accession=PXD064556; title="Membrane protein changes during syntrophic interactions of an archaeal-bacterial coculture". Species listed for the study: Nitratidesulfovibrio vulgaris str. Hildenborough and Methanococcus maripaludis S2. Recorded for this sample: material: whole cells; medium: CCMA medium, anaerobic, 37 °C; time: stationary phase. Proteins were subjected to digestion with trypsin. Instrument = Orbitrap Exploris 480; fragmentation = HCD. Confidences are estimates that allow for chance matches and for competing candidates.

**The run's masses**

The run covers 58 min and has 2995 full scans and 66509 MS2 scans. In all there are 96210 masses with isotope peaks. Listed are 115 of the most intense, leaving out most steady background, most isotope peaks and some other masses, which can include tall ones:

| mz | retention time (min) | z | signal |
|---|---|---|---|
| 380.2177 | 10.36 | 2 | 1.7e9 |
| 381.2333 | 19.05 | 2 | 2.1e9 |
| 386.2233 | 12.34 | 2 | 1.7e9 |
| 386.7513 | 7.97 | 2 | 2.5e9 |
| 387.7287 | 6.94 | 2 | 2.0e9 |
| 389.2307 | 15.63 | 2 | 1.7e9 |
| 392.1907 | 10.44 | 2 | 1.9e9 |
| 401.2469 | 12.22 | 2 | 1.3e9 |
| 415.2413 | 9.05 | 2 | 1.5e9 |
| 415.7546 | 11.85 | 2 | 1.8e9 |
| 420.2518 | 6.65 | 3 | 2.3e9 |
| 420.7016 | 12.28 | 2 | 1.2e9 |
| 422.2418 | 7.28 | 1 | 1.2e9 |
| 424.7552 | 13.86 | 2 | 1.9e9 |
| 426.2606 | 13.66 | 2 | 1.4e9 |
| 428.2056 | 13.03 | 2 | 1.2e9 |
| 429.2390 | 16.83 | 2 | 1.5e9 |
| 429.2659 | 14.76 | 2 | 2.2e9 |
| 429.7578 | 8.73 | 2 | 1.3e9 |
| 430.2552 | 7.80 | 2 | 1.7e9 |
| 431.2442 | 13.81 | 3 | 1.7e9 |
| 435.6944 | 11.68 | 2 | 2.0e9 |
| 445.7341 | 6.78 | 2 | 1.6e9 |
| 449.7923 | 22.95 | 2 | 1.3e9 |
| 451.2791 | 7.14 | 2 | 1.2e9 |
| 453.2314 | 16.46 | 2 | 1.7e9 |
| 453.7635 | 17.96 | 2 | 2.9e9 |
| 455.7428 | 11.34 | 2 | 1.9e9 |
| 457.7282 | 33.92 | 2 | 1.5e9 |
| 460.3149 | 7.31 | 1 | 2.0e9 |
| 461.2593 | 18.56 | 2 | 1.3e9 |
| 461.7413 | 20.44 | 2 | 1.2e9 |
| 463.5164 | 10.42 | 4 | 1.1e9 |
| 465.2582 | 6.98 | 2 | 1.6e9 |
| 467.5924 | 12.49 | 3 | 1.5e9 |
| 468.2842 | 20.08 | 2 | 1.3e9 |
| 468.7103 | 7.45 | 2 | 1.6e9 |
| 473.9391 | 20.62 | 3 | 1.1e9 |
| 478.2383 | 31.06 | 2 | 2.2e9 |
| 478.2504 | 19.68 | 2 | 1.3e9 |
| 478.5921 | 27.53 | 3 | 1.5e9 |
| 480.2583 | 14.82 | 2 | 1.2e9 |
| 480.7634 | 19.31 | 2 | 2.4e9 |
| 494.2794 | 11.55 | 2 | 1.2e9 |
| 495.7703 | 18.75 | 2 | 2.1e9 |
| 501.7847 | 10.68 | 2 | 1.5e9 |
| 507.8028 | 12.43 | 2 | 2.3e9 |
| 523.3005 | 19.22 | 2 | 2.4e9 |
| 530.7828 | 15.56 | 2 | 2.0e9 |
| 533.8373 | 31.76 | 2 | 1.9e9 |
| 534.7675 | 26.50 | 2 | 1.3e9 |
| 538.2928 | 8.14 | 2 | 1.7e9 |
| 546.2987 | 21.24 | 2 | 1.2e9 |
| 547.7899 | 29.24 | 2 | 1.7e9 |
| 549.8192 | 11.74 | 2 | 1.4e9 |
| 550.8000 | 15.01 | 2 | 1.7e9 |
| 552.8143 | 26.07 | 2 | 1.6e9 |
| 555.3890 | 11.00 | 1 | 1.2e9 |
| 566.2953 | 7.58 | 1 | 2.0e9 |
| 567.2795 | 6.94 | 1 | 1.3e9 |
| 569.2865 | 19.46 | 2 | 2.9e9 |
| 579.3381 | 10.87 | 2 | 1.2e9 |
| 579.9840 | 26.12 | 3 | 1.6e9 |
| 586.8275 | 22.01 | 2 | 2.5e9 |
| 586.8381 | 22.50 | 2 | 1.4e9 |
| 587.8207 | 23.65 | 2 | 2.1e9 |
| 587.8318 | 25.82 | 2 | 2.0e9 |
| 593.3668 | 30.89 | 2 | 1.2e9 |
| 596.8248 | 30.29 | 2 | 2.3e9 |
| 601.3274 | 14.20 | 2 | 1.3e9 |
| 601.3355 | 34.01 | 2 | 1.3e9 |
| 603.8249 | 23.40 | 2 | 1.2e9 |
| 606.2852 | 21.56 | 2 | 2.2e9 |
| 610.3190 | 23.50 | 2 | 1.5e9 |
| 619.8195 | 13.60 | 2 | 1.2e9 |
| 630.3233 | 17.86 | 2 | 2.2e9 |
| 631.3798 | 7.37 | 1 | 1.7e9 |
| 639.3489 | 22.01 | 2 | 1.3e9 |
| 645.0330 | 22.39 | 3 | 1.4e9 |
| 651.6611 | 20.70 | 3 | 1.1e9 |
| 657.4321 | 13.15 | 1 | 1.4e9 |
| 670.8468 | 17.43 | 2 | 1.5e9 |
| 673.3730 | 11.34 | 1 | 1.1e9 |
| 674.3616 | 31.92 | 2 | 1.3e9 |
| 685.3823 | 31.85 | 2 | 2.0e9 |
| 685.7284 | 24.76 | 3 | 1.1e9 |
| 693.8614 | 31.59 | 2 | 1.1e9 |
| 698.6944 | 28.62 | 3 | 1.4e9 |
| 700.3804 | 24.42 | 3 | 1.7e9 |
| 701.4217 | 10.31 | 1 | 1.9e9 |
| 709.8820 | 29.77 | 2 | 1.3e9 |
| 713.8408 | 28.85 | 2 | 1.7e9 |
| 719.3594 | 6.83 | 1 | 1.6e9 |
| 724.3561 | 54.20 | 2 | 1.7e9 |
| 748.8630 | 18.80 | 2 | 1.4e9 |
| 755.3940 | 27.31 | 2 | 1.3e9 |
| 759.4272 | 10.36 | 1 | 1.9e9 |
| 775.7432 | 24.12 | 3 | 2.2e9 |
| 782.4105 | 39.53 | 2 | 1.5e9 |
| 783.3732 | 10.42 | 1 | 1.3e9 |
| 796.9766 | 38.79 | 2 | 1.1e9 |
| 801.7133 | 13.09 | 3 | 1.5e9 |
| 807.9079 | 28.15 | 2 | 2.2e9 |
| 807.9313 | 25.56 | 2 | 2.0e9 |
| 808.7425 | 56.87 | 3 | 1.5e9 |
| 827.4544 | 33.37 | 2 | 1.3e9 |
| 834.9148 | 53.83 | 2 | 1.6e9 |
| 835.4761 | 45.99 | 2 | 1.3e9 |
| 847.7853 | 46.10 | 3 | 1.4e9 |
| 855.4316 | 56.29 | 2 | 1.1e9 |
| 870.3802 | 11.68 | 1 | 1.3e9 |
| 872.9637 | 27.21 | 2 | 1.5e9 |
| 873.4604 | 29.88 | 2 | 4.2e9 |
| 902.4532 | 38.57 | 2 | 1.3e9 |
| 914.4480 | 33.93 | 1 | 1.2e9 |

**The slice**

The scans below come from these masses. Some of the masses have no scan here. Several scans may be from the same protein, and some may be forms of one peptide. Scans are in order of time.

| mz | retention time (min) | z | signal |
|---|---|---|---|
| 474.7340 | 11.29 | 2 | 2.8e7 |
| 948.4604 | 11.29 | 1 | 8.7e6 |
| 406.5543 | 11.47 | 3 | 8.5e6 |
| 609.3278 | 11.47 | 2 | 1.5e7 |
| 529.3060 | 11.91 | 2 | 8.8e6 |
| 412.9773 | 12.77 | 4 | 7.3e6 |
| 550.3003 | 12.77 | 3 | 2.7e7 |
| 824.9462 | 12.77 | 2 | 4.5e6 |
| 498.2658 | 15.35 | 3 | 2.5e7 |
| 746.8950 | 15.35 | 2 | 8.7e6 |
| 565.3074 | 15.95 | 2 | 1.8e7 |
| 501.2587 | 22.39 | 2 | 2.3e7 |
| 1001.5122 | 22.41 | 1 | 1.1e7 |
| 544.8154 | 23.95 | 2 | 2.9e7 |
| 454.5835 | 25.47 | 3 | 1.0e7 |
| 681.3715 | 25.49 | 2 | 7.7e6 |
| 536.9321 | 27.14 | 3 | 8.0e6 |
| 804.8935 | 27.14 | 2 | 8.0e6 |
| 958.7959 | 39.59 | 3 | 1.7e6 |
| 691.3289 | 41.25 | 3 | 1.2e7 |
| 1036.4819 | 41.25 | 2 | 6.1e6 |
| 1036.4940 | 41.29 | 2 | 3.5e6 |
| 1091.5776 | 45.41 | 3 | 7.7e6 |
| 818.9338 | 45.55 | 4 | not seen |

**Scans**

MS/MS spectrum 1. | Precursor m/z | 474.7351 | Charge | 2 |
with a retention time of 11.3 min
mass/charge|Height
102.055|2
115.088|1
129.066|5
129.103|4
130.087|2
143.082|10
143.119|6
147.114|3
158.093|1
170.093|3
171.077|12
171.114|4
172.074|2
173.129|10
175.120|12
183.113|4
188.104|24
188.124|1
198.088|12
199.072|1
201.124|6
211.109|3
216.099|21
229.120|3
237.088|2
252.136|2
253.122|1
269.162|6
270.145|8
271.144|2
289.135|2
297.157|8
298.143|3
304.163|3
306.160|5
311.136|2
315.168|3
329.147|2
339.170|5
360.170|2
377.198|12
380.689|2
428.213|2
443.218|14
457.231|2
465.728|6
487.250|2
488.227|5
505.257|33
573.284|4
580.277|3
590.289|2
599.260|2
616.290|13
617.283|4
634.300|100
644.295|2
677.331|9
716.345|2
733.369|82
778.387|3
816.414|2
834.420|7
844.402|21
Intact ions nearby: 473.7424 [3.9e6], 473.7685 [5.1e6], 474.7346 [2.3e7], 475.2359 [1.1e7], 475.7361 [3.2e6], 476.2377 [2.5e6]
Ions assigned:
175.120,y1 +R
306.160,y2 +M
377.198,y3 +A
505.257,y4 +Q
634.300,y5 +E
733.369,y6 +V
834.420,y7 +T
216.099,b2 +NT
315.168,b3 +V
158.093,y1-NH3
289.135,y2-NH3
360.170,y3-NH3
487.250,y4-H2O
488.227,y4-NH3
616.290,y5-H2O
716.345,y6-NH3
816.414,y7-H2O
198.088,b2-H2O
199.072,b2-NH3
297.157,b3-H2O
298.143,b3-NH3
188.104,a2
465.728,precursor-H2O²⁺
173.129,internal TV-CO
183.113,internal TV-H2O
201.124,internal TV
211.109,internal VE-H2O
229.120,internal VE
311.136,internal EQA-H2O
329.147,internal EQA
428.213,internal VEQA
102.055,imm(E)
Best hit: NTVEQAMR
Probability: 99%
Runners-up: none found

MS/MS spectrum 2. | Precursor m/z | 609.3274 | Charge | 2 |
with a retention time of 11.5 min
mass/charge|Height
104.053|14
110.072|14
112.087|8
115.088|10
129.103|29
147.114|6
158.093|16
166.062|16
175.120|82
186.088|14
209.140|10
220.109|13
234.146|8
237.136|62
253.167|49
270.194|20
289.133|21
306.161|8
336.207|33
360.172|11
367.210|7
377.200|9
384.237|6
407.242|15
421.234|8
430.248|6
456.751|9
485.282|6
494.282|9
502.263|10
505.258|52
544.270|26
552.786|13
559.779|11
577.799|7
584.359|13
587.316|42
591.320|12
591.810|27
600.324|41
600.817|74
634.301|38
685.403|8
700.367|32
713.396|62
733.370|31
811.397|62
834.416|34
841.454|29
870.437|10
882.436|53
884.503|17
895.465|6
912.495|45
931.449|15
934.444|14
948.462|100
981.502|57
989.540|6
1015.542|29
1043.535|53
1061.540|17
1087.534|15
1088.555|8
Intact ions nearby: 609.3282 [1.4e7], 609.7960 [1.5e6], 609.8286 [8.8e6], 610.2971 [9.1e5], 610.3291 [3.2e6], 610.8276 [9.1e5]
Against scan 1, the neutral mass is about 269.18 Da heavier. The peaks in common include that scan's y1, y2, y3, y4, y5, y6 and y7. Moved by the same mass: that scan's b2 to 485.282 (b4 here), b3 to 584.359 (b5 here).
Ions assigned:
175.120,y1 +R
306.161,y2 +M
377.200,y3 +A
505.258,y4 +Q
634.301,y5 +E
733.370,y6 +V
834.416,y7 +T
948.462,y8 +N
552.786,y9²⁺ +R
270.194,b2 +LR
384.237,b3 +N
485.282,b4 +T
584.359,b5 +V
713.396,b6 +E
841.454,b7 +Q
421.234,b7²⁺
912.495,b8 +A
456.751,b8²⁺
1043.535,b9 +M
158.093,y1-NH3
289.133,y2-NH3
360.172,y3-NH3
1087.534,y9-NH3
544.270,y9-NH3²⁺
253.167,b2-NH3
367.210,b3-NH3
895.465,b8-NH3
685.403,a6
884.503,a8
1015.542,a9
600.324,precursor-H2O²⁺
600.817,precursor-NH3²⁺
104.053,imm(M)
112.087,imm(R-NH3)
Best hit: LRNTVEQAMR
Probability: 99%
Runners-up: none found

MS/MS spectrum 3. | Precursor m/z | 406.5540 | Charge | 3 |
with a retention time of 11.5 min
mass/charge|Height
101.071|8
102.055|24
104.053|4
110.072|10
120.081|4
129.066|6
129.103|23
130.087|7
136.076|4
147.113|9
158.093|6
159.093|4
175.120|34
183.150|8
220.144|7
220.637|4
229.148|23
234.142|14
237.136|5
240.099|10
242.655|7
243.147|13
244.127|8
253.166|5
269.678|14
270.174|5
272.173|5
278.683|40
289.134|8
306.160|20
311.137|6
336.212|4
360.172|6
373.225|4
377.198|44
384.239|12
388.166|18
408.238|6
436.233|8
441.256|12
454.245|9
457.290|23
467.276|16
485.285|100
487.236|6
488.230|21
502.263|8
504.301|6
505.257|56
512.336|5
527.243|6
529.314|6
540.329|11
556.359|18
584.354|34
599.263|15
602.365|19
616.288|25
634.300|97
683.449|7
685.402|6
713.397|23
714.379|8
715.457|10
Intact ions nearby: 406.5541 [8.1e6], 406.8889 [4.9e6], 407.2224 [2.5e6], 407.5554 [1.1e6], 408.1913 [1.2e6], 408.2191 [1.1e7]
Same neutral mass as scan 2, at another charge and at about the same time. Recurring here: that scan's b4, b5, b6, y1, y2, y3, y4 and y5.
Ions assigned:
175.120,y1 +R
306.160,y2 +M
377.198,y3 +A
505.257,y4 +Q
634.300,y5 +E
384.239,b3 +LRN
485.285,b4 +T
243.147,b4²⁺
584.354,b5 +V
713.397,b6 +E
158.093,y1-NH3
289.134,y2-NH3
360.172,y3-NH3
488.230,y4-NH3
616.288,y5-H2O
253.166,b2-NH3
467.276,b4-H2O
234.142,b4-H2O²⁺
457.290,a4
556.359,a5
685.402,a6
101.071,imm(Q)
102.055,imm(E)
104.053,imm(M)
Best hit: LRNTVEQAMR
Probability: 99%
Runners-up: none found

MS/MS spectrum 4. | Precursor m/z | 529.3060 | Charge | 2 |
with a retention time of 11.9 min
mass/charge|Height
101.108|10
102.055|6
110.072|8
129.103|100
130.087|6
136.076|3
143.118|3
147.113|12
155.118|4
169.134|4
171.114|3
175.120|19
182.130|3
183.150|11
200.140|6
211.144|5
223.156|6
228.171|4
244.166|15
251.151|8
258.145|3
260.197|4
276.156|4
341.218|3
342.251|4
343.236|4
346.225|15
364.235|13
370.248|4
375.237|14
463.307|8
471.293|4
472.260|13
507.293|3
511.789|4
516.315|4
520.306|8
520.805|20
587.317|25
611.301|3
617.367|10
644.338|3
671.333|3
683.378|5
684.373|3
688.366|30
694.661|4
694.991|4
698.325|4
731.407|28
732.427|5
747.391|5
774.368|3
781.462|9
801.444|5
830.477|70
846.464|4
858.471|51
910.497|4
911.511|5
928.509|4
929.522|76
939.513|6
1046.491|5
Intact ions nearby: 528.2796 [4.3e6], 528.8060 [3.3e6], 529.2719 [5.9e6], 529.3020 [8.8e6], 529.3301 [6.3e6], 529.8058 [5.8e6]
Ions assigned:
175.120,y1 +R
375.237,y3 +SI
587.317,y5 +PD
688.366,y6 +T
801.444,y7 +I
858.471,y8 +G
200.140,b2 +KA
370.248,b4 +GI
471.293,b5 +T
683.378,b7 +PD
671.333,y6-NH3
182.130,b2-H2O
101.108,a1
342.251,a4
Best hit: KAGITPDSIR
Probability: 99%
Runners-up: none found
Probable second peptide in the scan: KVVNTVLER/2 at m/z 529.32, with b2 228.171, y4 516.315, y5 617.367, y6 731.407, y7 830.477

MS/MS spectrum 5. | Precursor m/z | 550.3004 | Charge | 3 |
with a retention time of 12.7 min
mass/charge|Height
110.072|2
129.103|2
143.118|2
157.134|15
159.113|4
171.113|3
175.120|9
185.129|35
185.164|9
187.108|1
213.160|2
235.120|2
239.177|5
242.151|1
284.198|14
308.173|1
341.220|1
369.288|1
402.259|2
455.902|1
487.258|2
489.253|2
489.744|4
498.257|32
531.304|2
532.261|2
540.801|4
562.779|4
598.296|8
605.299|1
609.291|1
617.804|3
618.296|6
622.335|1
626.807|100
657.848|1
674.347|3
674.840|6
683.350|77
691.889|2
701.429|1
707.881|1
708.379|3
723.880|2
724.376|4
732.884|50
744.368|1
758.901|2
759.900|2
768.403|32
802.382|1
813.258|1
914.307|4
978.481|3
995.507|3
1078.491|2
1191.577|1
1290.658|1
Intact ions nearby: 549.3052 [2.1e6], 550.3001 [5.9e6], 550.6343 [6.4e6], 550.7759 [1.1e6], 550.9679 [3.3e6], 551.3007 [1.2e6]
Ions assigned:
175.120,y1 +R
402.259,y3 +AR
531.304,y4 +E
995.507,y8
498.257,y8²⁺
562.779,y9²⁺ +E
598.296,y10²⁺ +A
626.807,y11²⁺ +G
683.350,y12²⁺ +I
455.902,y12³⁺
732.884,y13²⁺ +V
768.403,y14²⁺ +A
185.129,b2 +IA
284.198,b3 +V
744.368,y6-NH3
978.481,y8-NH3
489.253,y8-H2O²⁺
489.744,y8-NH3²⁺
617.804,y11-H2O²⁺
618.296,y11-NH3²⁺
674.347,y12-H2O²⁺
674.840,y12-NH3²⁺
723.880,y13-H2O²⁺
724.376,y13-NH3²⁺
157.134,a2
143.118,internal AV-CO
171.113,internal AV
185.164,internal VI-CO
213.160,internal VI
235.120,internal PH
242.151,internal IGA
341.220,internal AVIG
110.072,imm(H)
Best hit: IAVIGAEPHTEEARR
Probability: 99%
Runners-up: none found

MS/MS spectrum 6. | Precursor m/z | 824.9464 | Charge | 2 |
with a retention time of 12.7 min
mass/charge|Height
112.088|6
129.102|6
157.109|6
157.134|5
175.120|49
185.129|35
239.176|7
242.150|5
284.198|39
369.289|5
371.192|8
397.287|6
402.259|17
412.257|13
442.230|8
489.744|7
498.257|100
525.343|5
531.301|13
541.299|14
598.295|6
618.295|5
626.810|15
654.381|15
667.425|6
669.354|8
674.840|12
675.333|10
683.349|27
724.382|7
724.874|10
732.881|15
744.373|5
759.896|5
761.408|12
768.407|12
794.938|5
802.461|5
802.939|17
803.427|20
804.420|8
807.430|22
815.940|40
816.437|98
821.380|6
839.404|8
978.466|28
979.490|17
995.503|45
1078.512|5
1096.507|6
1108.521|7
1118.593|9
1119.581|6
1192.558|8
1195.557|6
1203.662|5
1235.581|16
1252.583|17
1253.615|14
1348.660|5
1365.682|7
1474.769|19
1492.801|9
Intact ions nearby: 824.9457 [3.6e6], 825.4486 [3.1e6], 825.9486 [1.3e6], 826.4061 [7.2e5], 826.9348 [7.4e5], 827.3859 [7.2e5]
Same neutral mass as scan 5, at another charge and at about the same time. Recurring here: that scan's y4, y8, y8²⁺, y10²⁺, y11²⁺, y12²⁺, y13²⁺ and y14²⁺.
Ions assigned:
175.120,y1 +R
402.259,y3 +AR
531.301,y4 +E
995.503,y8
498.257,y8²⁺
598.295,y10²⁺ +AE
626.810,y11²⁺ +G
1365.682,y12 +I
683.349,y12²⁺
732.881,y13²⁺ +V
768.407,y14²⁺ +A
185.129,b2 +IA
284.198,b3 +V
397.287,b4 +I
525.343,b6 +GA
654.381,b7 +E
1118.593,b11
1474.769,b14 +EAR
157.109,y1-H2O
744.373,y6-NH3
978.466,y8-NH3
489.744,y8-NH3²⁺
1235.581,y11-NH3
618.295,y11-NH3²⁺
1348.660,y12-NH3
674.840,y12-NH3²⁺
724.382,y13-NH3²⁺
759.896,y14-NH3²⁺
157.134,a2
369.289,a4
815.940,precursor-H2O²⁺
816.437,precursor-NH3²⁺
242.150,internal IGA
371.192,internal IGAE
112.088,imm(R-NH3)
Best hit: IAVIGAEPHTEEARR
Probability: 99%
Runners-up: none found

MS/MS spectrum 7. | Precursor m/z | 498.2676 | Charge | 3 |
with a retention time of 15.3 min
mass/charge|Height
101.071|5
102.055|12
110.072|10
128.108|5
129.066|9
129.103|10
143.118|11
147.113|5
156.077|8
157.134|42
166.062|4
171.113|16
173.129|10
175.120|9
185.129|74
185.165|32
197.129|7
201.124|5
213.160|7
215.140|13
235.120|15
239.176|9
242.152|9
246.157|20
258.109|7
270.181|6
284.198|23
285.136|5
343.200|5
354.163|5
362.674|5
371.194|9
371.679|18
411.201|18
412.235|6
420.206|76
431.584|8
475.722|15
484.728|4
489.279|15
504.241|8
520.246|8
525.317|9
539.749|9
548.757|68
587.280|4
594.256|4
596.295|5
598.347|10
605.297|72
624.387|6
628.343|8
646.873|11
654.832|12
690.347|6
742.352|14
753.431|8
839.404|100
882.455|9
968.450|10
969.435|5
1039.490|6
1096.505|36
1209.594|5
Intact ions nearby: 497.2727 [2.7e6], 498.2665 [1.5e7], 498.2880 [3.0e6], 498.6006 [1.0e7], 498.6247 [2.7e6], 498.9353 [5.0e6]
Relative to scan 6, the neutral mass is about 156.10 Da lighter. The peaks in common include that scan's b2, b3 and y1. Moved by the same mass, divided by the ion's charge: that scan's y3 to 246.157 (y2 here), y8 to 839.404 (y7 here), y8²⁺ to 420.206 (y7²⁺ here), y10²⁺ to 520.246 (y9²⁺ here), y11²⁺ to 548.757 (y10²⁺ here).
Ions assigned:
175.120,y1 +R
246.157,y2 +A
504.241,y4 +EE
605.297,y5 +T
742.352,y6 +H
371.679,y6²⁺
839.404,y7 +P
420.206,y7²⁺
968.450,y8 +E
484.728,y8²⁺
1039.490,y9 +A
520.246,y9²⁺
1096.505,y10 +G
548.757,y10²⁺
1209.594,y11 +I
654.832,y12²⁺ +V
690.347,y13²⁺ +A
185.129,b2 +IA
284.198,b3 +V
587.280,y5-H2O
362.674,y6-H2O²⁺
411.201,y7-H2O²⁺
475.722,y8-H2O²⁺
539.749,y10-H2O²⁺
596.295,y11-H2O²⁺
157.134,a2
101.071,internal GA-CO
129.066,internal GA
143.118,internal AV-CO
171.113,internal AV
185.165,internal VI-CO
213.160,internal VI
235.120,internal PH
242.152,internal IGA
258.109,internal GAE
270.181,internal VIG
371.194,internal IGAE
594.256,internal PHTEE
102.055,imm(E)
110.072,imm(H)
Best hit: IAVIGAEPHTEEAR
Probability: 99%
Runners-up: none found

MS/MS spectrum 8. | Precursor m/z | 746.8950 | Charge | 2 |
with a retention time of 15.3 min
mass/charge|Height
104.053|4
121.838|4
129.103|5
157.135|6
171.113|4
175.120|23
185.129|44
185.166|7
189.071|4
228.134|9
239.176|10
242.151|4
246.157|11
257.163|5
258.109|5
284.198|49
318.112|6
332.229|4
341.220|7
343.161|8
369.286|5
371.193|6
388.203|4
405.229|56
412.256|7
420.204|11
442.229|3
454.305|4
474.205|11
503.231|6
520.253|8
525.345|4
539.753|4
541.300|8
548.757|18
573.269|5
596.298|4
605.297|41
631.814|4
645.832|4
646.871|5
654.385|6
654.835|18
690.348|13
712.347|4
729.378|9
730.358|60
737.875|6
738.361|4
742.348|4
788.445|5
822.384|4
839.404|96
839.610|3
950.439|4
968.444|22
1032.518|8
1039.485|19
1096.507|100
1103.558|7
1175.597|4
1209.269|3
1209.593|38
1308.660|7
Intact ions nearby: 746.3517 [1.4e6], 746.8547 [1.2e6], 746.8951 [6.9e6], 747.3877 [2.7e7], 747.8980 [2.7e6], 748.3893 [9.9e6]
Same neutral mass as scan 7, in a different charge state and at about the same time. The peaks in common include scan 7's y7²⁺, y8, y9, y10, y10²⁺, y11, y12²⁺ and y13²⁺.
Ions assigned:
175.120,y1 +R
246.157,y2 +A
605.297,y5 +TEE
742.348,y6 +H
839.404,y7 +P
420.204,y7²⁺
968.444,y8 +E
1039.485,y9 +A
1096.507,y10 +G
548.757,y10²⁺
1209.593,y11 +I
1308.660,y12 +V
654.835,y12²⁺
690.348,y13²⁺ +A
185.129,b2 +IA
284.198,b3 +V
454.305,b5 +IG
525.345,b6 +A
654.385,b7 +E
822.384,y7-NH3
950.439,y8-H2O
539.753,y10-H2O²⁺
596.298,y11-H2O²⁺
645.832,y12-H2O²⁺
157.135,a2
171.113,internal AV
242.151,internal IGA
258.109,internal GAE
341.220,internal AVIG
371.193,internal IGAE
Best hit: IAVIGAEPHTEEAR
Probability: 99%
Runners-up: none found

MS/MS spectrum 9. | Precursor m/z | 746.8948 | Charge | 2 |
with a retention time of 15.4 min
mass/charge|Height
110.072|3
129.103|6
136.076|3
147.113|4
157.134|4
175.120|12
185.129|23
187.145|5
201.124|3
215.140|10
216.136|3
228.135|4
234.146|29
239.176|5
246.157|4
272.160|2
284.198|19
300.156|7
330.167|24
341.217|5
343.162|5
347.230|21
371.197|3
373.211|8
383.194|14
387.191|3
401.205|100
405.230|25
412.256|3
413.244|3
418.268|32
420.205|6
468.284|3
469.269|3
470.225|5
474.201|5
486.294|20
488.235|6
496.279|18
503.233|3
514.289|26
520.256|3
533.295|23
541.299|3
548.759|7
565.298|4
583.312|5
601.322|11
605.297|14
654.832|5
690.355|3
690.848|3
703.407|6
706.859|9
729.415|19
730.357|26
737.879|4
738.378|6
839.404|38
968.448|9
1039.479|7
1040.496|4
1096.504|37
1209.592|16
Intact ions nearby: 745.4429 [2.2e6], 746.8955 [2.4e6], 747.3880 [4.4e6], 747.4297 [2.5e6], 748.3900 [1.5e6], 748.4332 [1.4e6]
Same precursor as scan 8 and at about the same time. Shared peaks include that scan's y7²⁺, y8, y9, y10, y10²⁺, y11, y12²⁺ and y13²⁺.
Ions assigned:
175.120,y1 +R
246.157,y2 +A
605.297,y5 +TEE
839.404,y7 +PH
420.205,y7²⁺
968.448,y8 +E
1039.479,y9 +A
1096.504,y10 +G
548.759,y10²⁺
1209.592,y11 +I
654.832,y12²⁺ +V
690.355,y13²⁺ +A
185.129,b2 +IA
284.198,b3 +V
157.134,a2
738.378,precursor-NH3²⁺
341.217,internal AVIG
371.197,internal IGAE
110.072,imm(H)
Best hit: IAVIGAEPHTEEAR
Probability: 99%
Runners-up: none found

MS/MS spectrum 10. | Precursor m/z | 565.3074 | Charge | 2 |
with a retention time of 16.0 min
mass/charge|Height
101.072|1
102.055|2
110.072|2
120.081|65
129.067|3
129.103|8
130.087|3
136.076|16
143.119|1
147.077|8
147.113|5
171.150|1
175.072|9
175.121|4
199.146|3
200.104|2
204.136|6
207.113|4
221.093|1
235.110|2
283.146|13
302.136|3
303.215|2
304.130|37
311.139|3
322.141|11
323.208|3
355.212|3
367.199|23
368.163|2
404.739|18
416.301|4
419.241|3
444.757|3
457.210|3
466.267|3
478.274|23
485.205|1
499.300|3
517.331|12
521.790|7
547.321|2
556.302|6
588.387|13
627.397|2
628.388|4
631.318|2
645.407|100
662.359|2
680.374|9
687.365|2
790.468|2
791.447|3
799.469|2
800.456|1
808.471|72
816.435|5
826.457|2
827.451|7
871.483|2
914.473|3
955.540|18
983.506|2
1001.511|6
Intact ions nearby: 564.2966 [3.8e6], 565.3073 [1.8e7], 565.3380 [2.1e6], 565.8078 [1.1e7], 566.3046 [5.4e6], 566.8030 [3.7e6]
Ions assigned:
147.113,y1 +K
303.215,y2 +R
416.301,y3 +L
588.387,y5 +AT
645.407,y6 +G
323.208,y6²⁺
808.471,y7 +Y
404.739,y7²⁺
955.540,y8 +F
478.274,y8²⁺
521.790,y9²⁺ +S
175.072,b2 +SS
322.141,b3 +F
485.205,b4 +Y
983.506,b9
129.103,y1-H2O
130.087,y1-NH3
627.397,y6-H2O
791.447,y7-NH3
304.130,b3-H2O
147.077,a2
457.210,a4
556.302,precursor-H2O²⁺
101.072,internal GA-CO
129.067,internal GA
207.113,internal SF-CO
221.093,internal YG
235.110,internal SF
283.146,internal FY-CO
311.139,internal FY
368.163,internal FYG
120.081,imm(F)
136.076,imm(Y)
Best hit: SSFYGATLRK
Probability: 99%
Runners-up: none found

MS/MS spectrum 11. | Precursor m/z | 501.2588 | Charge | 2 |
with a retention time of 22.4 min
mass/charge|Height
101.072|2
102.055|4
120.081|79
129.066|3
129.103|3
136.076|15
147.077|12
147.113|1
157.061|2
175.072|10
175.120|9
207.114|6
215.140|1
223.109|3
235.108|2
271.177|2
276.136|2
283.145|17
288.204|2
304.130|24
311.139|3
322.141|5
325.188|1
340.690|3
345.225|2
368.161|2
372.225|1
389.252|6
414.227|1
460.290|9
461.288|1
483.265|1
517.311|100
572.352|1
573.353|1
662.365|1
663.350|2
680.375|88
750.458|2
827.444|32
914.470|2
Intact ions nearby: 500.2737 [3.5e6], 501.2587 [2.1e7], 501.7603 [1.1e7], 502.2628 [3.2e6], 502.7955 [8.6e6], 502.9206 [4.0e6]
Compared with scan 10, the neutral mass is about 128.10 Da lighter. The peaks in common include scan 10's b2 and b3. Moved by the same mass: scan 10's y2 to 175.120 (y1 here), y3 to 288.204 (y2 here), y5 to 460.290 (y4 here), y6 to 517.311 (y5 here), y7 to 680.375 (y6 here).
Ions assigned:
175.120,y1 +R
288.204,y2 +L
389.252,y3 +T
460.290,y4 +A
517.311,y5 +G
680.375,y6 +Y
340.690,y6²⁺
827.444,y7 +F
414.227,y7²⁺
914.470,y8 +S
175.072,b2 +SS
322.141,b3 +F
271.177,y2-NH3
372.225,y3-NH3
662.365,y6-H2O
663.350,y6-NH3
157.061,b2-H2O
304.130,b3-H2O
147.077,a2
101.072,internal GA-CO
129.066,internal GA
207.114,internal SF-CO
215.140,internal TL
235.108,internal SF
283.145,internal FY-CO
311.139,internal FY
368.161,internal FYG
120.081,imm(F)
136.076,imm(Y)
Best hit: SSFYGATLR
Probability: 99%
Runners-up: none found

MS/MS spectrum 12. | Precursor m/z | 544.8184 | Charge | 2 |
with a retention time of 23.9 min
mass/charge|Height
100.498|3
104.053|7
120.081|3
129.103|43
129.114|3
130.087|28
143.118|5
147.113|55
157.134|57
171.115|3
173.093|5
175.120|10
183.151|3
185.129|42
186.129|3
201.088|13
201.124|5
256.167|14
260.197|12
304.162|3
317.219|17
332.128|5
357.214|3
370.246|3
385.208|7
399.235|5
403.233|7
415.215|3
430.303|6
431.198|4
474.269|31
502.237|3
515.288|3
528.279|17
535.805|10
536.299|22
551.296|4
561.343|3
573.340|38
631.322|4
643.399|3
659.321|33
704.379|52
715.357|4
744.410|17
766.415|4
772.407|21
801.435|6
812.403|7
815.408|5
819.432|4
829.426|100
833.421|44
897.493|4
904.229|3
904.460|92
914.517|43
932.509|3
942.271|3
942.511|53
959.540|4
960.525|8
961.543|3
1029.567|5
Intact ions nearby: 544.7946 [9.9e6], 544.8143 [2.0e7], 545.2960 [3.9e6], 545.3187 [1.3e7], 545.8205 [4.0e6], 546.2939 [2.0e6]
Ions assigned:
147.113,y1 +K
260.197,y2 +L
317.219,y3 +G
430.303,y4 +L
561.343,y5 +M
819.432,y7 +EE
932.509,y8 +I
399.235,b3 +RIE
528.279,b4 +E
659.321,b5 +M
772.407,b6 +L
829.426,b7 +G
415.215,b7²⁺
942.511,b8 +L
129.103,y1-H2O
130.087,y1-NH3
812.403,b7-NH3
129.114,a1
631.322,a5
744.410,a6
801.435,a7
914.517,a8
535.805,precursor-H2O²⁺
536.299,precursor-NH3²⁺
143.118,internal LG-CO
171.115,internal LG
431.198,internal EMLG
104.053,imm(M)
Best hit: RIEEMLGLK
Probability: 90%
Runners-up: none found
Probable second peptide in the scan: ALAEMVAVER/2 at m/z 544.79, with y1 175.120, b2 185.129, b3 256.167, y2 304.162, b4 385.208, y3 403.233, y4 474.269, y5 573.340, y6 704.379, y7 833.421, y8 904.460

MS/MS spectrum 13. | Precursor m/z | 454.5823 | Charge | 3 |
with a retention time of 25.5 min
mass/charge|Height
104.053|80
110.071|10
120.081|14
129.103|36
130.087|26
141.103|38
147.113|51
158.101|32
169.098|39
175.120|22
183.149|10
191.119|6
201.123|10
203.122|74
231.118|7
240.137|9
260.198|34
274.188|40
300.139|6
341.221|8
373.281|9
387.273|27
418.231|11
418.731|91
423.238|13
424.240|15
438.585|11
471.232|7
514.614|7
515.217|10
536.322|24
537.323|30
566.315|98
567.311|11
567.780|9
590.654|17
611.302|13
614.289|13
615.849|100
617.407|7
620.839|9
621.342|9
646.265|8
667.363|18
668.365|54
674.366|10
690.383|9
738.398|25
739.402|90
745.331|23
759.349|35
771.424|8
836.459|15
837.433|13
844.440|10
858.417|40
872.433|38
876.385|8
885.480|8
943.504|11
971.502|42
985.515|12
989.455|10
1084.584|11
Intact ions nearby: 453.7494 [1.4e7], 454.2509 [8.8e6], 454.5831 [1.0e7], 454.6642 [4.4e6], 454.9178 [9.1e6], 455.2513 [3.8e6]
Ions assigned:
147.113,y1 +K
260.198,y2 +I
373.281,y3 +I
617.407,y5 +ML
424.240,y7²⁺ +DD
566.315,y10²⁺ +GRA
615.849,y11²⁺ +V
231.118,b2 +MV
745.331,b7
876.385,b8 +M
989.455,b9 +L
129.103,y1-H2O
130.087,y1-NH3
203.122,a2
104.053,imm(M)
Best hit: MVGRADDMLIIK
Probability: 99%
Runners-up: none found
Probable second peptide in the scan: APAMLFTR/2 at m/z 453.75, with b2 169.098, y1 175.120, b3 240.137, y3 423.238, y4 536.322, y5 667.363, y6 738.398

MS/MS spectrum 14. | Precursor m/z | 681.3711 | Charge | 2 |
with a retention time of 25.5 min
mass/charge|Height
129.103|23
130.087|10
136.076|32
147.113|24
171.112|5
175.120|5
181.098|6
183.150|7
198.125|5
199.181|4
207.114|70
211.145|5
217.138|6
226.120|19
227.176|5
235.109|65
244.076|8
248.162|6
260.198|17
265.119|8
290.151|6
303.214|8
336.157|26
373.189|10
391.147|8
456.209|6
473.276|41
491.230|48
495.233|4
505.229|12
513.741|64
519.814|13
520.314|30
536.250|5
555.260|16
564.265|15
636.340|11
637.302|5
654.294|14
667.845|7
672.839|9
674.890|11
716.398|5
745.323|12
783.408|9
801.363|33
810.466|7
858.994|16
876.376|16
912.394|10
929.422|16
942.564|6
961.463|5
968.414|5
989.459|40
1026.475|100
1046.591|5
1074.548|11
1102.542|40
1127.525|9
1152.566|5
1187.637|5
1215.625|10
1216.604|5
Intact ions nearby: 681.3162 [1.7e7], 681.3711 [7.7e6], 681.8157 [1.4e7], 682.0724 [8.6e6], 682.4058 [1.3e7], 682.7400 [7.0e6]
The same neutral mass as scan 13, at another charge and at about the same time. The peaks in common include scan 13's b8, b9, y1 and y2.
Ions assigned:
147.113,y1 +K
260.198,y2 +I
876.376,b8
989.459,b9 +L
495.233,b9²⁺
1102.542,b10 +I
1215.625,b11 +I
129.103,y1-H2O
130.087,y1-NH3
961.463,a9
1074.548,a10
1187.637,a11
Best hit: MVGRADDMLIIK
Probability: 90%
Runners-up: none found

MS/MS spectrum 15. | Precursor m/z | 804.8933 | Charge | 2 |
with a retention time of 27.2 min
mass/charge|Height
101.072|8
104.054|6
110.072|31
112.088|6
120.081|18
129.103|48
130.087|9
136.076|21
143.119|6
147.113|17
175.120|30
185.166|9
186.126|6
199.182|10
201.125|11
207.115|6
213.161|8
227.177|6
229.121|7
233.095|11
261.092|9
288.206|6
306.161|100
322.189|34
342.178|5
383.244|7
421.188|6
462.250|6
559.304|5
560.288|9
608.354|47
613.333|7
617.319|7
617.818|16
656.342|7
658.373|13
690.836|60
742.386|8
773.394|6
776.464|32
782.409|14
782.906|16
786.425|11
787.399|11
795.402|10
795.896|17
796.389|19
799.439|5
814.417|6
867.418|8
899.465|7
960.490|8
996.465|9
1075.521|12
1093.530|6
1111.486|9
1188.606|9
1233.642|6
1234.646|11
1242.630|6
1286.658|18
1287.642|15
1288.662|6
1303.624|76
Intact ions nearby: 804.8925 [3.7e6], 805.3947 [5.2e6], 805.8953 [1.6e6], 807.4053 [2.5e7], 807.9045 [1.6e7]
Ions assigned:
175.120,y1 +R
306.161,y2 +M
421.188,y3 +D
867.418,y7
996.465,y8 +E
1111.486,y9 +D
690.836,y11²⁺ +LR
229.121,b2 +VE
613.333,b5 +LRD
742.386,b6 +E
960.490,b8 +AF
1188.606,b10 +VE
1303.624,b11 +D
795.402,b7-H2O
201.125,a2
795.896,precursor-H2O²⁺
796.389,precursor-NH3²⁺
104.054,imm(M)
112.088,imm(R-NH3)
120.081,imm(F)
Best hit: VELRDEAFVEDMR
Probability: 99%
Runners-up: none found

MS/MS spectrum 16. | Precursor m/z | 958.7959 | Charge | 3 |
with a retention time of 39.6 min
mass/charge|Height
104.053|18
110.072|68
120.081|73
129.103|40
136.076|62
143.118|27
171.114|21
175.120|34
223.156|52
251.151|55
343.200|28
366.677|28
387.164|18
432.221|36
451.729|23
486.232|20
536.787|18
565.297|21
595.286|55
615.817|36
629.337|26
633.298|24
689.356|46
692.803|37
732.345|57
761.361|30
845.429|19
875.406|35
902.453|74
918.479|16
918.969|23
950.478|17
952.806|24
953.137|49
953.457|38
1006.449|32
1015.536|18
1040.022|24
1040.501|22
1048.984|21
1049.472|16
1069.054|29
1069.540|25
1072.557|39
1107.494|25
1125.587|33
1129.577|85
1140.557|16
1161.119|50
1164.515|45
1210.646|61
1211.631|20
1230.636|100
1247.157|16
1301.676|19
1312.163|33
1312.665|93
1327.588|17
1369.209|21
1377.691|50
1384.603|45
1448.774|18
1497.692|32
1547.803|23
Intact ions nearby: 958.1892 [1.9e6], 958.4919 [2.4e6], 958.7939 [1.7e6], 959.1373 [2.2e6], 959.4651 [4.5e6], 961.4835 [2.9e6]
Ions assigned:
175.120,y1 +R
432.221,y4 +GAE
595.286,y5 +Y
732.345,y6 +H
366.677,y6²⁺
845.429,y7 +L
902.453,y8 +G
451.729,y8²⁺
1015.536,y9 +L
1072.557,y10 +G
536.787,y10²⁺
1129.577,y11 +G
565.297,y11²⁺
1230.636,y12 +T
615.817,y12²⁺
1377.691,y13 +F
689.356,y13²⁺
1547.803,y15 +GL
387.164,b3 +RDD
486.232,b4 +V
633.298,b5 +F
761.361,b6 +Q
875.406,b7 +N
1006.449,b8 +M
1107.494,b9 +T
1164.515,b10 +G
1327.588,b11 +Y
1384.603,b12 +G
692.803,b12²⁺
1497.692,b13 +L
1140.557,b21²⁺
143.118,internal GL-CO
171.114,internal GL
223.156,internal LH-CO
251.151,internal LH
104.053,imm(M)
110.072,imm(H)
120.081,imm(F)
136.076,imm(Y)
Best hit: RDDVFQNMTGYGLFTGGLGLHYGAER
Probability: 99%
Runners-up: none found

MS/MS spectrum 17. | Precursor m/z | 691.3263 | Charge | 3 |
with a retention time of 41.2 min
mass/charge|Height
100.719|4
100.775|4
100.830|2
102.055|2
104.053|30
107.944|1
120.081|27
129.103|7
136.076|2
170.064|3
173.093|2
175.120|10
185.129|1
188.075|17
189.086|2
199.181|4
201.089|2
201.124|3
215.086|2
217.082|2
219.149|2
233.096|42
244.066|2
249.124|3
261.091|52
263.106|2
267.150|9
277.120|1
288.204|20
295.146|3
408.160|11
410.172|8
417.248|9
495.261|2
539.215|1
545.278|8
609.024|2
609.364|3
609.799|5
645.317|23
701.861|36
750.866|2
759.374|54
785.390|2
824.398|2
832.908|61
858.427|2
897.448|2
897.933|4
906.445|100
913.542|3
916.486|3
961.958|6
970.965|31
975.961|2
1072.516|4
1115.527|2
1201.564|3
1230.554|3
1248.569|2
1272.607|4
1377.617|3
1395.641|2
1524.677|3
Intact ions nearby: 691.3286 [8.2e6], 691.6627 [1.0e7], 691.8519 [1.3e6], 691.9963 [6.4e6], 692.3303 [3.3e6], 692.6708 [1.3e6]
Ions assigned:
175.120,y1 +R
288.204,y2 +I
417.248,y3 +E
545.278,y8²⁺
609.799,y9²⁺ +E
645.317,y10²⁺ +A
701.861,y11²⁺ +I
759.374,y12²⁺ +D
832.908,y13²⁺ +F
906.445,y14²⁺ +F
970.965,y15²⁺ +E
261.091,b2 +ME
408.160,b3 +F
785.390,y6-NH3
1072.516,y8-NH3
1201.564,y9-NH3
1272.607,y10-NH3
750.866,y12-NH3²⁺
824.398,y13-NH3²⁺
897.933,y14-NH3²⁺
961.958,y15-H2O²⁺
233.096,a2
173.093,internal AE-CO
185.129,internal IA
201.089,internal AE
249.124,internal EF-CO
263.106,internal FD
267.150,internal FF-CO
277.120,internal EF
295.146,internal FF
410.172,internal FFD
539.215,internal EFFD
102.055,imm(E)
104.053,imm(M)
120.081,imm(F)
Best hit: MEFFDIAETWNRDEIR
Probability: 99%
Runners-up: none found

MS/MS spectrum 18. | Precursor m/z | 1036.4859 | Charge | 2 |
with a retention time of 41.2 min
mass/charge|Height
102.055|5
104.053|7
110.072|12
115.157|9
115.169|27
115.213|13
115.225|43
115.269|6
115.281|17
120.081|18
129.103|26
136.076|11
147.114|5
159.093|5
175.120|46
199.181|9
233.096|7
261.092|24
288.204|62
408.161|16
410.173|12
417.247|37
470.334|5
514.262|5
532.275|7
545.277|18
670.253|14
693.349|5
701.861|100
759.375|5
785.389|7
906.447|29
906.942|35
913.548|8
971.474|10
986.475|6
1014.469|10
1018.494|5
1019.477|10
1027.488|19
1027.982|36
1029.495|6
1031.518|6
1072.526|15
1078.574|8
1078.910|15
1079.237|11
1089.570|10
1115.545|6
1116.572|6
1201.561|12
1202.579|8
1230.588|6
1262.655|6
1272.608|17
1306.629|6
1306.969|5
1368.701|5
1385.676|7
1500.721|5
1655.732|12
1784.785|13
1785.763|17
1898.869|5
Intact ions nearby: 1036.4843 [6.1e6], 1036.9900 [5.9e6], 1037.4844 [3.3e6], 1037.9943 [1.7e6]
Same neutral mass as scan 17, in a different charge state and at about the same time. Recurring here: scan 17's b3, y1, y2, y3, y8²⁺, y11²⁺, y12²⁺ and y14²⁺.
Ions assigned:
175.120,y1 +R
288.204,y2 +I
417.247,y3 +E
532.275,y4 +D
545.277,y8²⁺
701.861,y11²⁺ +IAE
759.375,y12²⁺ +D
906.447,y14²⁺ +FF
261.092,b2 +ME
408.161,b3 +F
670.253,b5 +FD
1655.732,b13
514.262,y4-H2O
785.389,y6-NH3
971.474,y7-NH3
1072.526,y8-NH3
1201.561,y9-NH3
1272.608,y10-NH3
1385.676,y11-NH3
693.349,y11-NH3²⁺
1500.721,y12-NH3
233.096,a2
1027.488,precursor-H2O²⁺
1027.982,precursor-NH3²⁺
410.173,internal FFD
102.055,imm(E)
104.053,imm(M)
120.081,imm(F)
159.093,imm(W)
906.942,y14²⁺+i
Best hit: MEFFDIAETWNRDEIR
Probability: 99%
Runners-up: none found

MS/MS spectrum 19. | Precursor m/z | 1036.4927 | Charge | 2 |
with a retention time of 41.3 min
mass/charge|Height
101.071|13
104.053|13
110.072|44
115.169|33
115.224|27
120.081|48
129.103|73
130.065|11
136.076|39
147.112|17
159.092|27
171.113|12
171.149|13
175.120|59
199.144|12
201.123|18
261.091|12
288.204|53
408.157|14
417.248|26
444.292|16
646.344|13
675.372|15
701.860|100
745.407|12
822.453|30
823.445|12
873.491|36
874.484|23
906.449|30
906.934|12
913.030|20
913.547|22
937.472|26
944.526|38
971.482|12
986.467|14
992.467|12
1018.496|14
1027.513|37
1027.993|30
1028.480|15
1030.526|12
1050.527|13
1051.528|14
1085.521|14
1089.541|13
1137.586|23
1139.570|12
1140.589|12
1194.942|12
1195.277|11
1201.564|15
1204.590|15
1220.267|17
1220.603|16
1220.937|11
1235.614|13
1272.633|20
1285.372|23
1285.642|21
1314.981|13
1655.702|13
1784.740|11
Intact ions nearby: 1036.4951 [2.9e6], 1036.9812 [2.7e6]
The same precursor as scan 18 and at about the same time. Shared peaks include scan 18's b2, b3, b13, y1, y2, y3, y11²⁺ and y14²⁺.
Ions assigned:
175.120,y1 +R
288.204,y2 +I
417.248,y3 +E
1089.541,y8
701.860,y11²⁺ +IAE
906.449,y14²⁺ +FFD
261.091,b2 +ME
408.157,b3 +F
1655.702,b13
1784.740,b14 +E
971.482,y7-NH3
1201.564,y9-NH3
104.053,imm(M)
120.081,imm(F)
159.092,imm(W)
Best hit: MEFFDIAETWNRDEIR
Probability: 90%
Runners-up: none found

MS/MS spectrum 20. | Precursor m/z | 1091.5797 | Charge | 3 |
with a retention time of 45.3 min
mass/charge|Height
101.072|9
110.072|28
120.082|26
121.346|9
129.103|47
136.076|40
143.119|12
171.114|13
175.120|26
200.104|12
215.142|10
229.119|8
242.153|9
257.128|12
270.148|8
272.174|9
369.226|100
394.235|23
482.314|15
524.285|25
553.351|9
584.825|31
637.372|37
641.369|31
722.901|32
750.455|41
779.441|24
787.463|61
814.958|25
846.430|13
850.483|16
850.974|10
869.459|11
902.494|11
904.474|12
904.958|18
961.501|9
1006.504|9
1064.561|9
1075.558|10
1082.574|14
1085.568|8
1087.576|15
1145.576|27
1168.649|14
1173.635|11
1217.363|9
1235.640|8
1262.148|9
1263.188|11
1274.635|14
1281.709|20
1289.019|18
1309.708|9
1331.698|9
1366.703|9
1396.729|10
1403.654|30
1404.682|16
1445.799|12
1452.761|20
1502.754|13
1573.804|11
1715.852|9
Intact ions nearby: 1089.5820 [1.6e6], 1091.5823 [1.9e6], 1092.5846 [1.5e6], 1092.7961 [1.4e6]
Ions assigned:
175.120,y1 +R
272.174,y2 +P
369.226,y3 +P
482.314,y4 +L
553.351,y5 +A
787.463,y7 +PH
394.235,y7²⁺
902.494,y8 +D
1145.576,y11 +GGE
1274.635,y12 +E
1403.654,y13 +E
1502.754,y14 +V
1715.852,y17 +AAA
1262.148,y24²⁺
524.285,b5
637.372,b6 +I
750.455,b7 +I
1168.649,b11
584.825,b11²⁺
1281.709,b12 +L
641.369,b12²⁺
722.901,b13²⁺ +Y
779.441,b14²⁺ +L
814.958,b15²⁺ +A
850.483,b16²⁺ +A
1064.561,b20²⁺
1452.761,b28²⁺
1366.703,y26-NH3²⁺
270.148,b3-H2O
1085.568,precursor-H2O³⁺
143.119,internal AV-CO
171.114,internal AV
229.119,internal VE
242.153,internal AAV
110.072,imm(H)
136.076,imm(Y)
Best hit: TSVVHIIPSYALYLAAAVEEGGEDPHALPPR
Probability: 99%
Runners-up: none found

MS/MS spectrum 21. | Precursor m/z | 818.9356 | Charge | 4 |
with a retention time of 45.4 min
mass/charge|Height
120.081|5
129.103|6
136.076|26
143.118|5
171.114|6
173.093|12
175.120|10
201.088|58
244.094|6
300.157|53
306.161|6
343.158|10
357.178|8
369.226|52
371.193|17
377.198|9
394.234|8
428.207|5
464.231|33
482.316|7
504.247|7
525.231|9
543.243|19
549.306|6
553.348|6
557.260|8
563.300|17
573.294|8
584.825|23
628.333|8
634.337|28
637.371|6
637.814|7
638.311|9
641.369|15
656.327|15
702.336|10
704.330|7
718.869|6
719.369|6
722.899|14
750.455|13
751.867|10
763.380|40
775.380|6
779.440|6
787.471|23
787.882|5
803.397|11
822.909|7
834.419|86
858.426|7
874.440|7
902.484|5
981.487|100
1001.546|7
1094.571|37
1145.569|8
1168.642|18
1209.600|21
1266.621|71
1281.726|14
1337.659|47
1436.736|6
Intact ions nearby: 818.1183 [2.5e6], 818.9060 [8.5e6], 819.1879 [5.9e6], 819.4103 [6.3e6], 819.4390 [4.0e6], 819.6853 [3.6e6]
Same neutral mass as scan 20, at another charge and at about the same time. Recurring here: scan 20's b14²⁺, y1, y3, y4, y5, y7²⁺, y8 and y11.
Ions assigned:
175.120,y1 +R
369.226,y3 +PP
482.316,y4 +L
553.348,y5 +A
394.234,y7²⁺ +PH
902.484,y8 +D
1145.569,y11 +GGE
573.294,y11²⁺
637.814,y12²⁺ +E
702.336,y13²⁺ +E
751.867,y14²⁺ +V
822.909,y16²⁺ +AA
858.426,y17²⁺ +A
637.371,b6
750.455,b7 +I
549.306,b10²⁺ +PSY
1168.642,b11 +A
584.825,b11²⁺
1281.726,b12 +L
641.369,b12²⁺
722.899,b13²⁺ +Y
779.440,b14²⁺ +L
244.094,internal EGG
300.157,internal AVE
371.193,internal AAVE
136.076,imm(Y)
638.311,y12²⁺+i
Best hit: TSVVHIIPSYALYLAAAVEEGGEDPHALPPR
Probability: 99%
Runners-up: none found

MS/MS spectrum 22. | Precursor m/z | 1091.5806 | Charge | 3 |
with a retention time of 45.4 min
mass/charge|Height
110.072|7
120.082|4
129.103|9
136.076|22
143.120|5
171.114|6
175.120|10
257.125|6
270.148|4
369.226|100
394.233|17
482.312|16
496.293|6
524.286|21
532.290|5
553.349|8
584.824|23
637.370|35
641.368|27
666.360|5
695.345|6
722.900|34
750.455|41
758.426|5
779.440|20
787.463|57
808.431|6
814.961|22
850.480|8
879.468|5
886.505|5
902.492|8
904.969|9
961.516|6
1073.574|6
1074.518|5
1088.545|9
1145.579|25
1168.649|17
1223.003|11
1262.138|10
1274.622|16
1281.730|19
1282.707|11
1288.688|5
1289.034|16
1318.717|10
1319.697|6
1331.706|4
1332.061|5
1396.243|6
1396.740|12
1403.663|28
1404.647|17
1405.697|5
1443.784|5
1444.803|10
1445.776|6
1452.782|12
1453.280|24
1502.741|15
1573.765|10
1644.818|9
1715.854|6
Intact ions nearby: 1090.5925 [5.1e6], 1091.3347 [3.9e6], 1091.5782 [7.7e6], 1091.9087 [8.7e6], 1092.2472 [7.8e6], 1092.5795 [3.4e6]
Same precursor as scan 20 and at about the same time. Shared peaks include scan 20's y7²⁺, y8, y11, y12, y13, y14, y17 and y24²⁺.
Ions assigned:
175.120,y1 +R
369.226,y3 +PP
482.312,y4 +L
553.349,y5 +A
787.463,y7 +PH
394.233,y7²⁺
902.492,y8 +D
1145.579,y11 +GGE
1274.622,y12 +E
1403.663,y13 +E
1502.741,y14 +V
1573.765,y15 +A
1644.818,y16 +A
1715.854,y17 +A
1262.138,y24²⁺
524.286,b5
637.370,b6 +I
750.455,b7 +I
1168.649,b11
584.824,b11²⁺
1281.730,b12 +L
641.368,b12²⁺
1444.803,b13 +Y
722.900,b13²⁺
779.440,b14²⁺ +L
814.961,b15²⁺ +A
850.480,b16²⁺ +A
270.148,b3-H2O
496.293,a5
143.120,internal AV-CO
171.114,internal AV
695.345,internal PSYALY
110.072,imm(H)
136.076,imm(Y)
Best hit: TSVVHIIPSYALYLAAAVEEGGEDPHALPPR
Probability: 99%
Runners-up: none found

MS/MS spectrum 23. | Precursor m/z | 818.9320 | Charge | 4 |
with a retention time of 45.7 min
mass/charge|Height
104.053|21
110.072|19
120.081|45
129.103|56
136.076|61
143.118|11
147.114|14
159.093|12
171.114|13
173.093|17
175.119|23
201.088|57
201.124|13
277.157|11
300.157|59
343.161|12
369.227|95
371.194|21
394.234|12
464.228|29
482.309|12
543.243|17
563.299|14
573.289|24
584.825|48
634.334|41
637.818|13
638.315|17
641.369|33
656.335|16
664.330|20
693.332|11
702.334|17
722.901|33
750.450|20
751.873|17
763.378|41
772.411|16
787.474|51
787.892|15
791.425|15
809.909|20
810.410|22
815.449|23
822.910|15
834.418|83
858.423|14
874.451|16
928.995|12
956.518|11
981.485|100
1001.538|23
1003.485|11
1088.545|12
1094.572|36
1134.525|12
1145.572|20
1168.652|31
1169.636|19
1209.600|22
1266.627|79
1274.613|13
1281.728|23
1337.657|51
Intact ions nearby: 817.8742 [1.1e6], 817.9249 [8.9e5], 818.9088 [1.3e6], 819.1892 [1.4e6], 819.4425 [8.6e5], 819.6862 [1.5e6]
The same precursor as scan 21 and at about the same time. Shared peaks include scan 21's y7²⁺, y11, y11²⁺, y12²⁺, y13²⁺, y14²⁺, y16²⁺ and y17²⁺.
Ions assigned:
175.119,y1 +R
369.227,y3 +PP
482.309,y4 +L
394.234,y7²⁺ +PHA
1088.545,y10 +GED
1145.572,y11 +G
573.289,y11²⁺
1274.613,y12 +E
637.818,y12²⁺
702.334,y13²⁺ +E
751.873,y14²⁺ +V
822.910,y16²⁺ +AA
858.423,y17²⁺ +A
750.450,b7
1168.652,b11
584.825,b11²⁺
1281.728,b12 +L
641.369,b12²⁺
722.901,b13²⁺ +Y
693.332,y13-H2O²⁺
300.157,internal AVE
371.194,internal AAVE
110.072,imm(H)
136.076,imm(Y)
638.315,y12²⁺+i
Best hit: TSVVHIIPSYALYLAAAVEEGGEDPHALPPR
Probability: 98%
Runners-up: none found

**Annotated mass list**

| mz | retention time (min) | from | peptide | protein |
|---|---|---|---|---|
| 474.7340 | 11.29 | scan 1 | NTVEQAMR | paaK-3 |
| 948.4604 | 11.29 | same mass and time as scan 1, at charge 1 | NTVEQAMR | paaK-3 |
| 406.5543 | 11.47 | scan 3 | LRNTVEQAMR | paaK-3 |
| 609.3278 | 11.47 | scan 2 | LRNTVEQAMR | paaK-3 |
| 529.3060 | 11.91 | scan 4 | KAGITPDSIR | paaK-3 |
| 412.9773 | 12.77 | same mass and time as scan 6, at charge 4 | IAVIGAEPHTEEARR | paaK-3 |
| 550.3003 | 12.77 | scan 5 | IAVIGAEPHTEEARR | paaK-3 |
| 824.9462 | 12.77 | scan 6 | IAVIGAEPHTEEARR | paaK-3 |
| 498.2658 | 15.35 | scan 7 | IAVIGAEPHTEEAR | paaK-3 |
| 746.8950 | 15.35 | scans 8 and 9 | IAVIGAEPHTEEAR | paaK-3 |
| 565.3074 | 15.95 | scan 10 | SSFYGATLRK | paaK-3 |
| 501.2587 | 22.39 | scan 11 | SSFYGATLR | paaK-3 |
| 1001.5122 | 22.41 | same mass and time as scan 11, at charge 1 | SSFYGATLR | paaK-3 |
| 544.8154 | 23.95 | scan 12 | RIEEMLGLK | paaK-3 |
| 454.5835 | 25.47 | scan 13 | MVGRADDMLIIK | paaK-3 |
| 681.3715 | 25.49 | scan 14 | MVGRADDMLIIK | paaK-3 |
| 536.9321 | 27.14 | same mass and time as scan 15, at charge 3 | VELRDEAFVEDMR | paaK-3 |
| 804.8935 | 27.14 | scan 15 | VELRDEAFVEDMR | paaK-3 |
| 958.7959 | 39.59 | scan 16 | RDDVFQNMTGYGLFTGGLGLHYGAER | paaK-3 |
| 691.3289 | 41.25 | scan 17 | MEFFDIAETWNRDEIR | paaK-3 |
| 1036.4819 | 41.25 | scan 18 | MEFFDIAETWNRDEIR | paaK-3 |
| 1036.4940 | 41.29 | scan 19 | MEFFDIAETWNRDEIR | paaK-3 |
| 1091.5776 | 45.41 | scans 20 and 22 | TSVVHIIPSYALYLAAAVEEGGEDPHALPPR | paaK-3 |
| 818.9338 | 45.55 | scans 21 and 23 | TSVVHIIPSYALYLAAAVEEGGEDPHALPPR | paaK-3 |

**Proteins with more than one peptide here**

- Scans 1, 2, 3, 4, 5, 6, 7, 8, 9, 10, 11, 12, 13, 14, 15, 16, 17, 18, 19, 20, 21, 22 and 23: 13 peptides of Phenylacetate-coenzyme A ligase (paaK-3, Q727W9, Nitratidesulfovibrio vulgaris). These scans cover residues 1-16, 23-51, 124-149, 174-228, 321-332 and 372-384 of its 432 residues.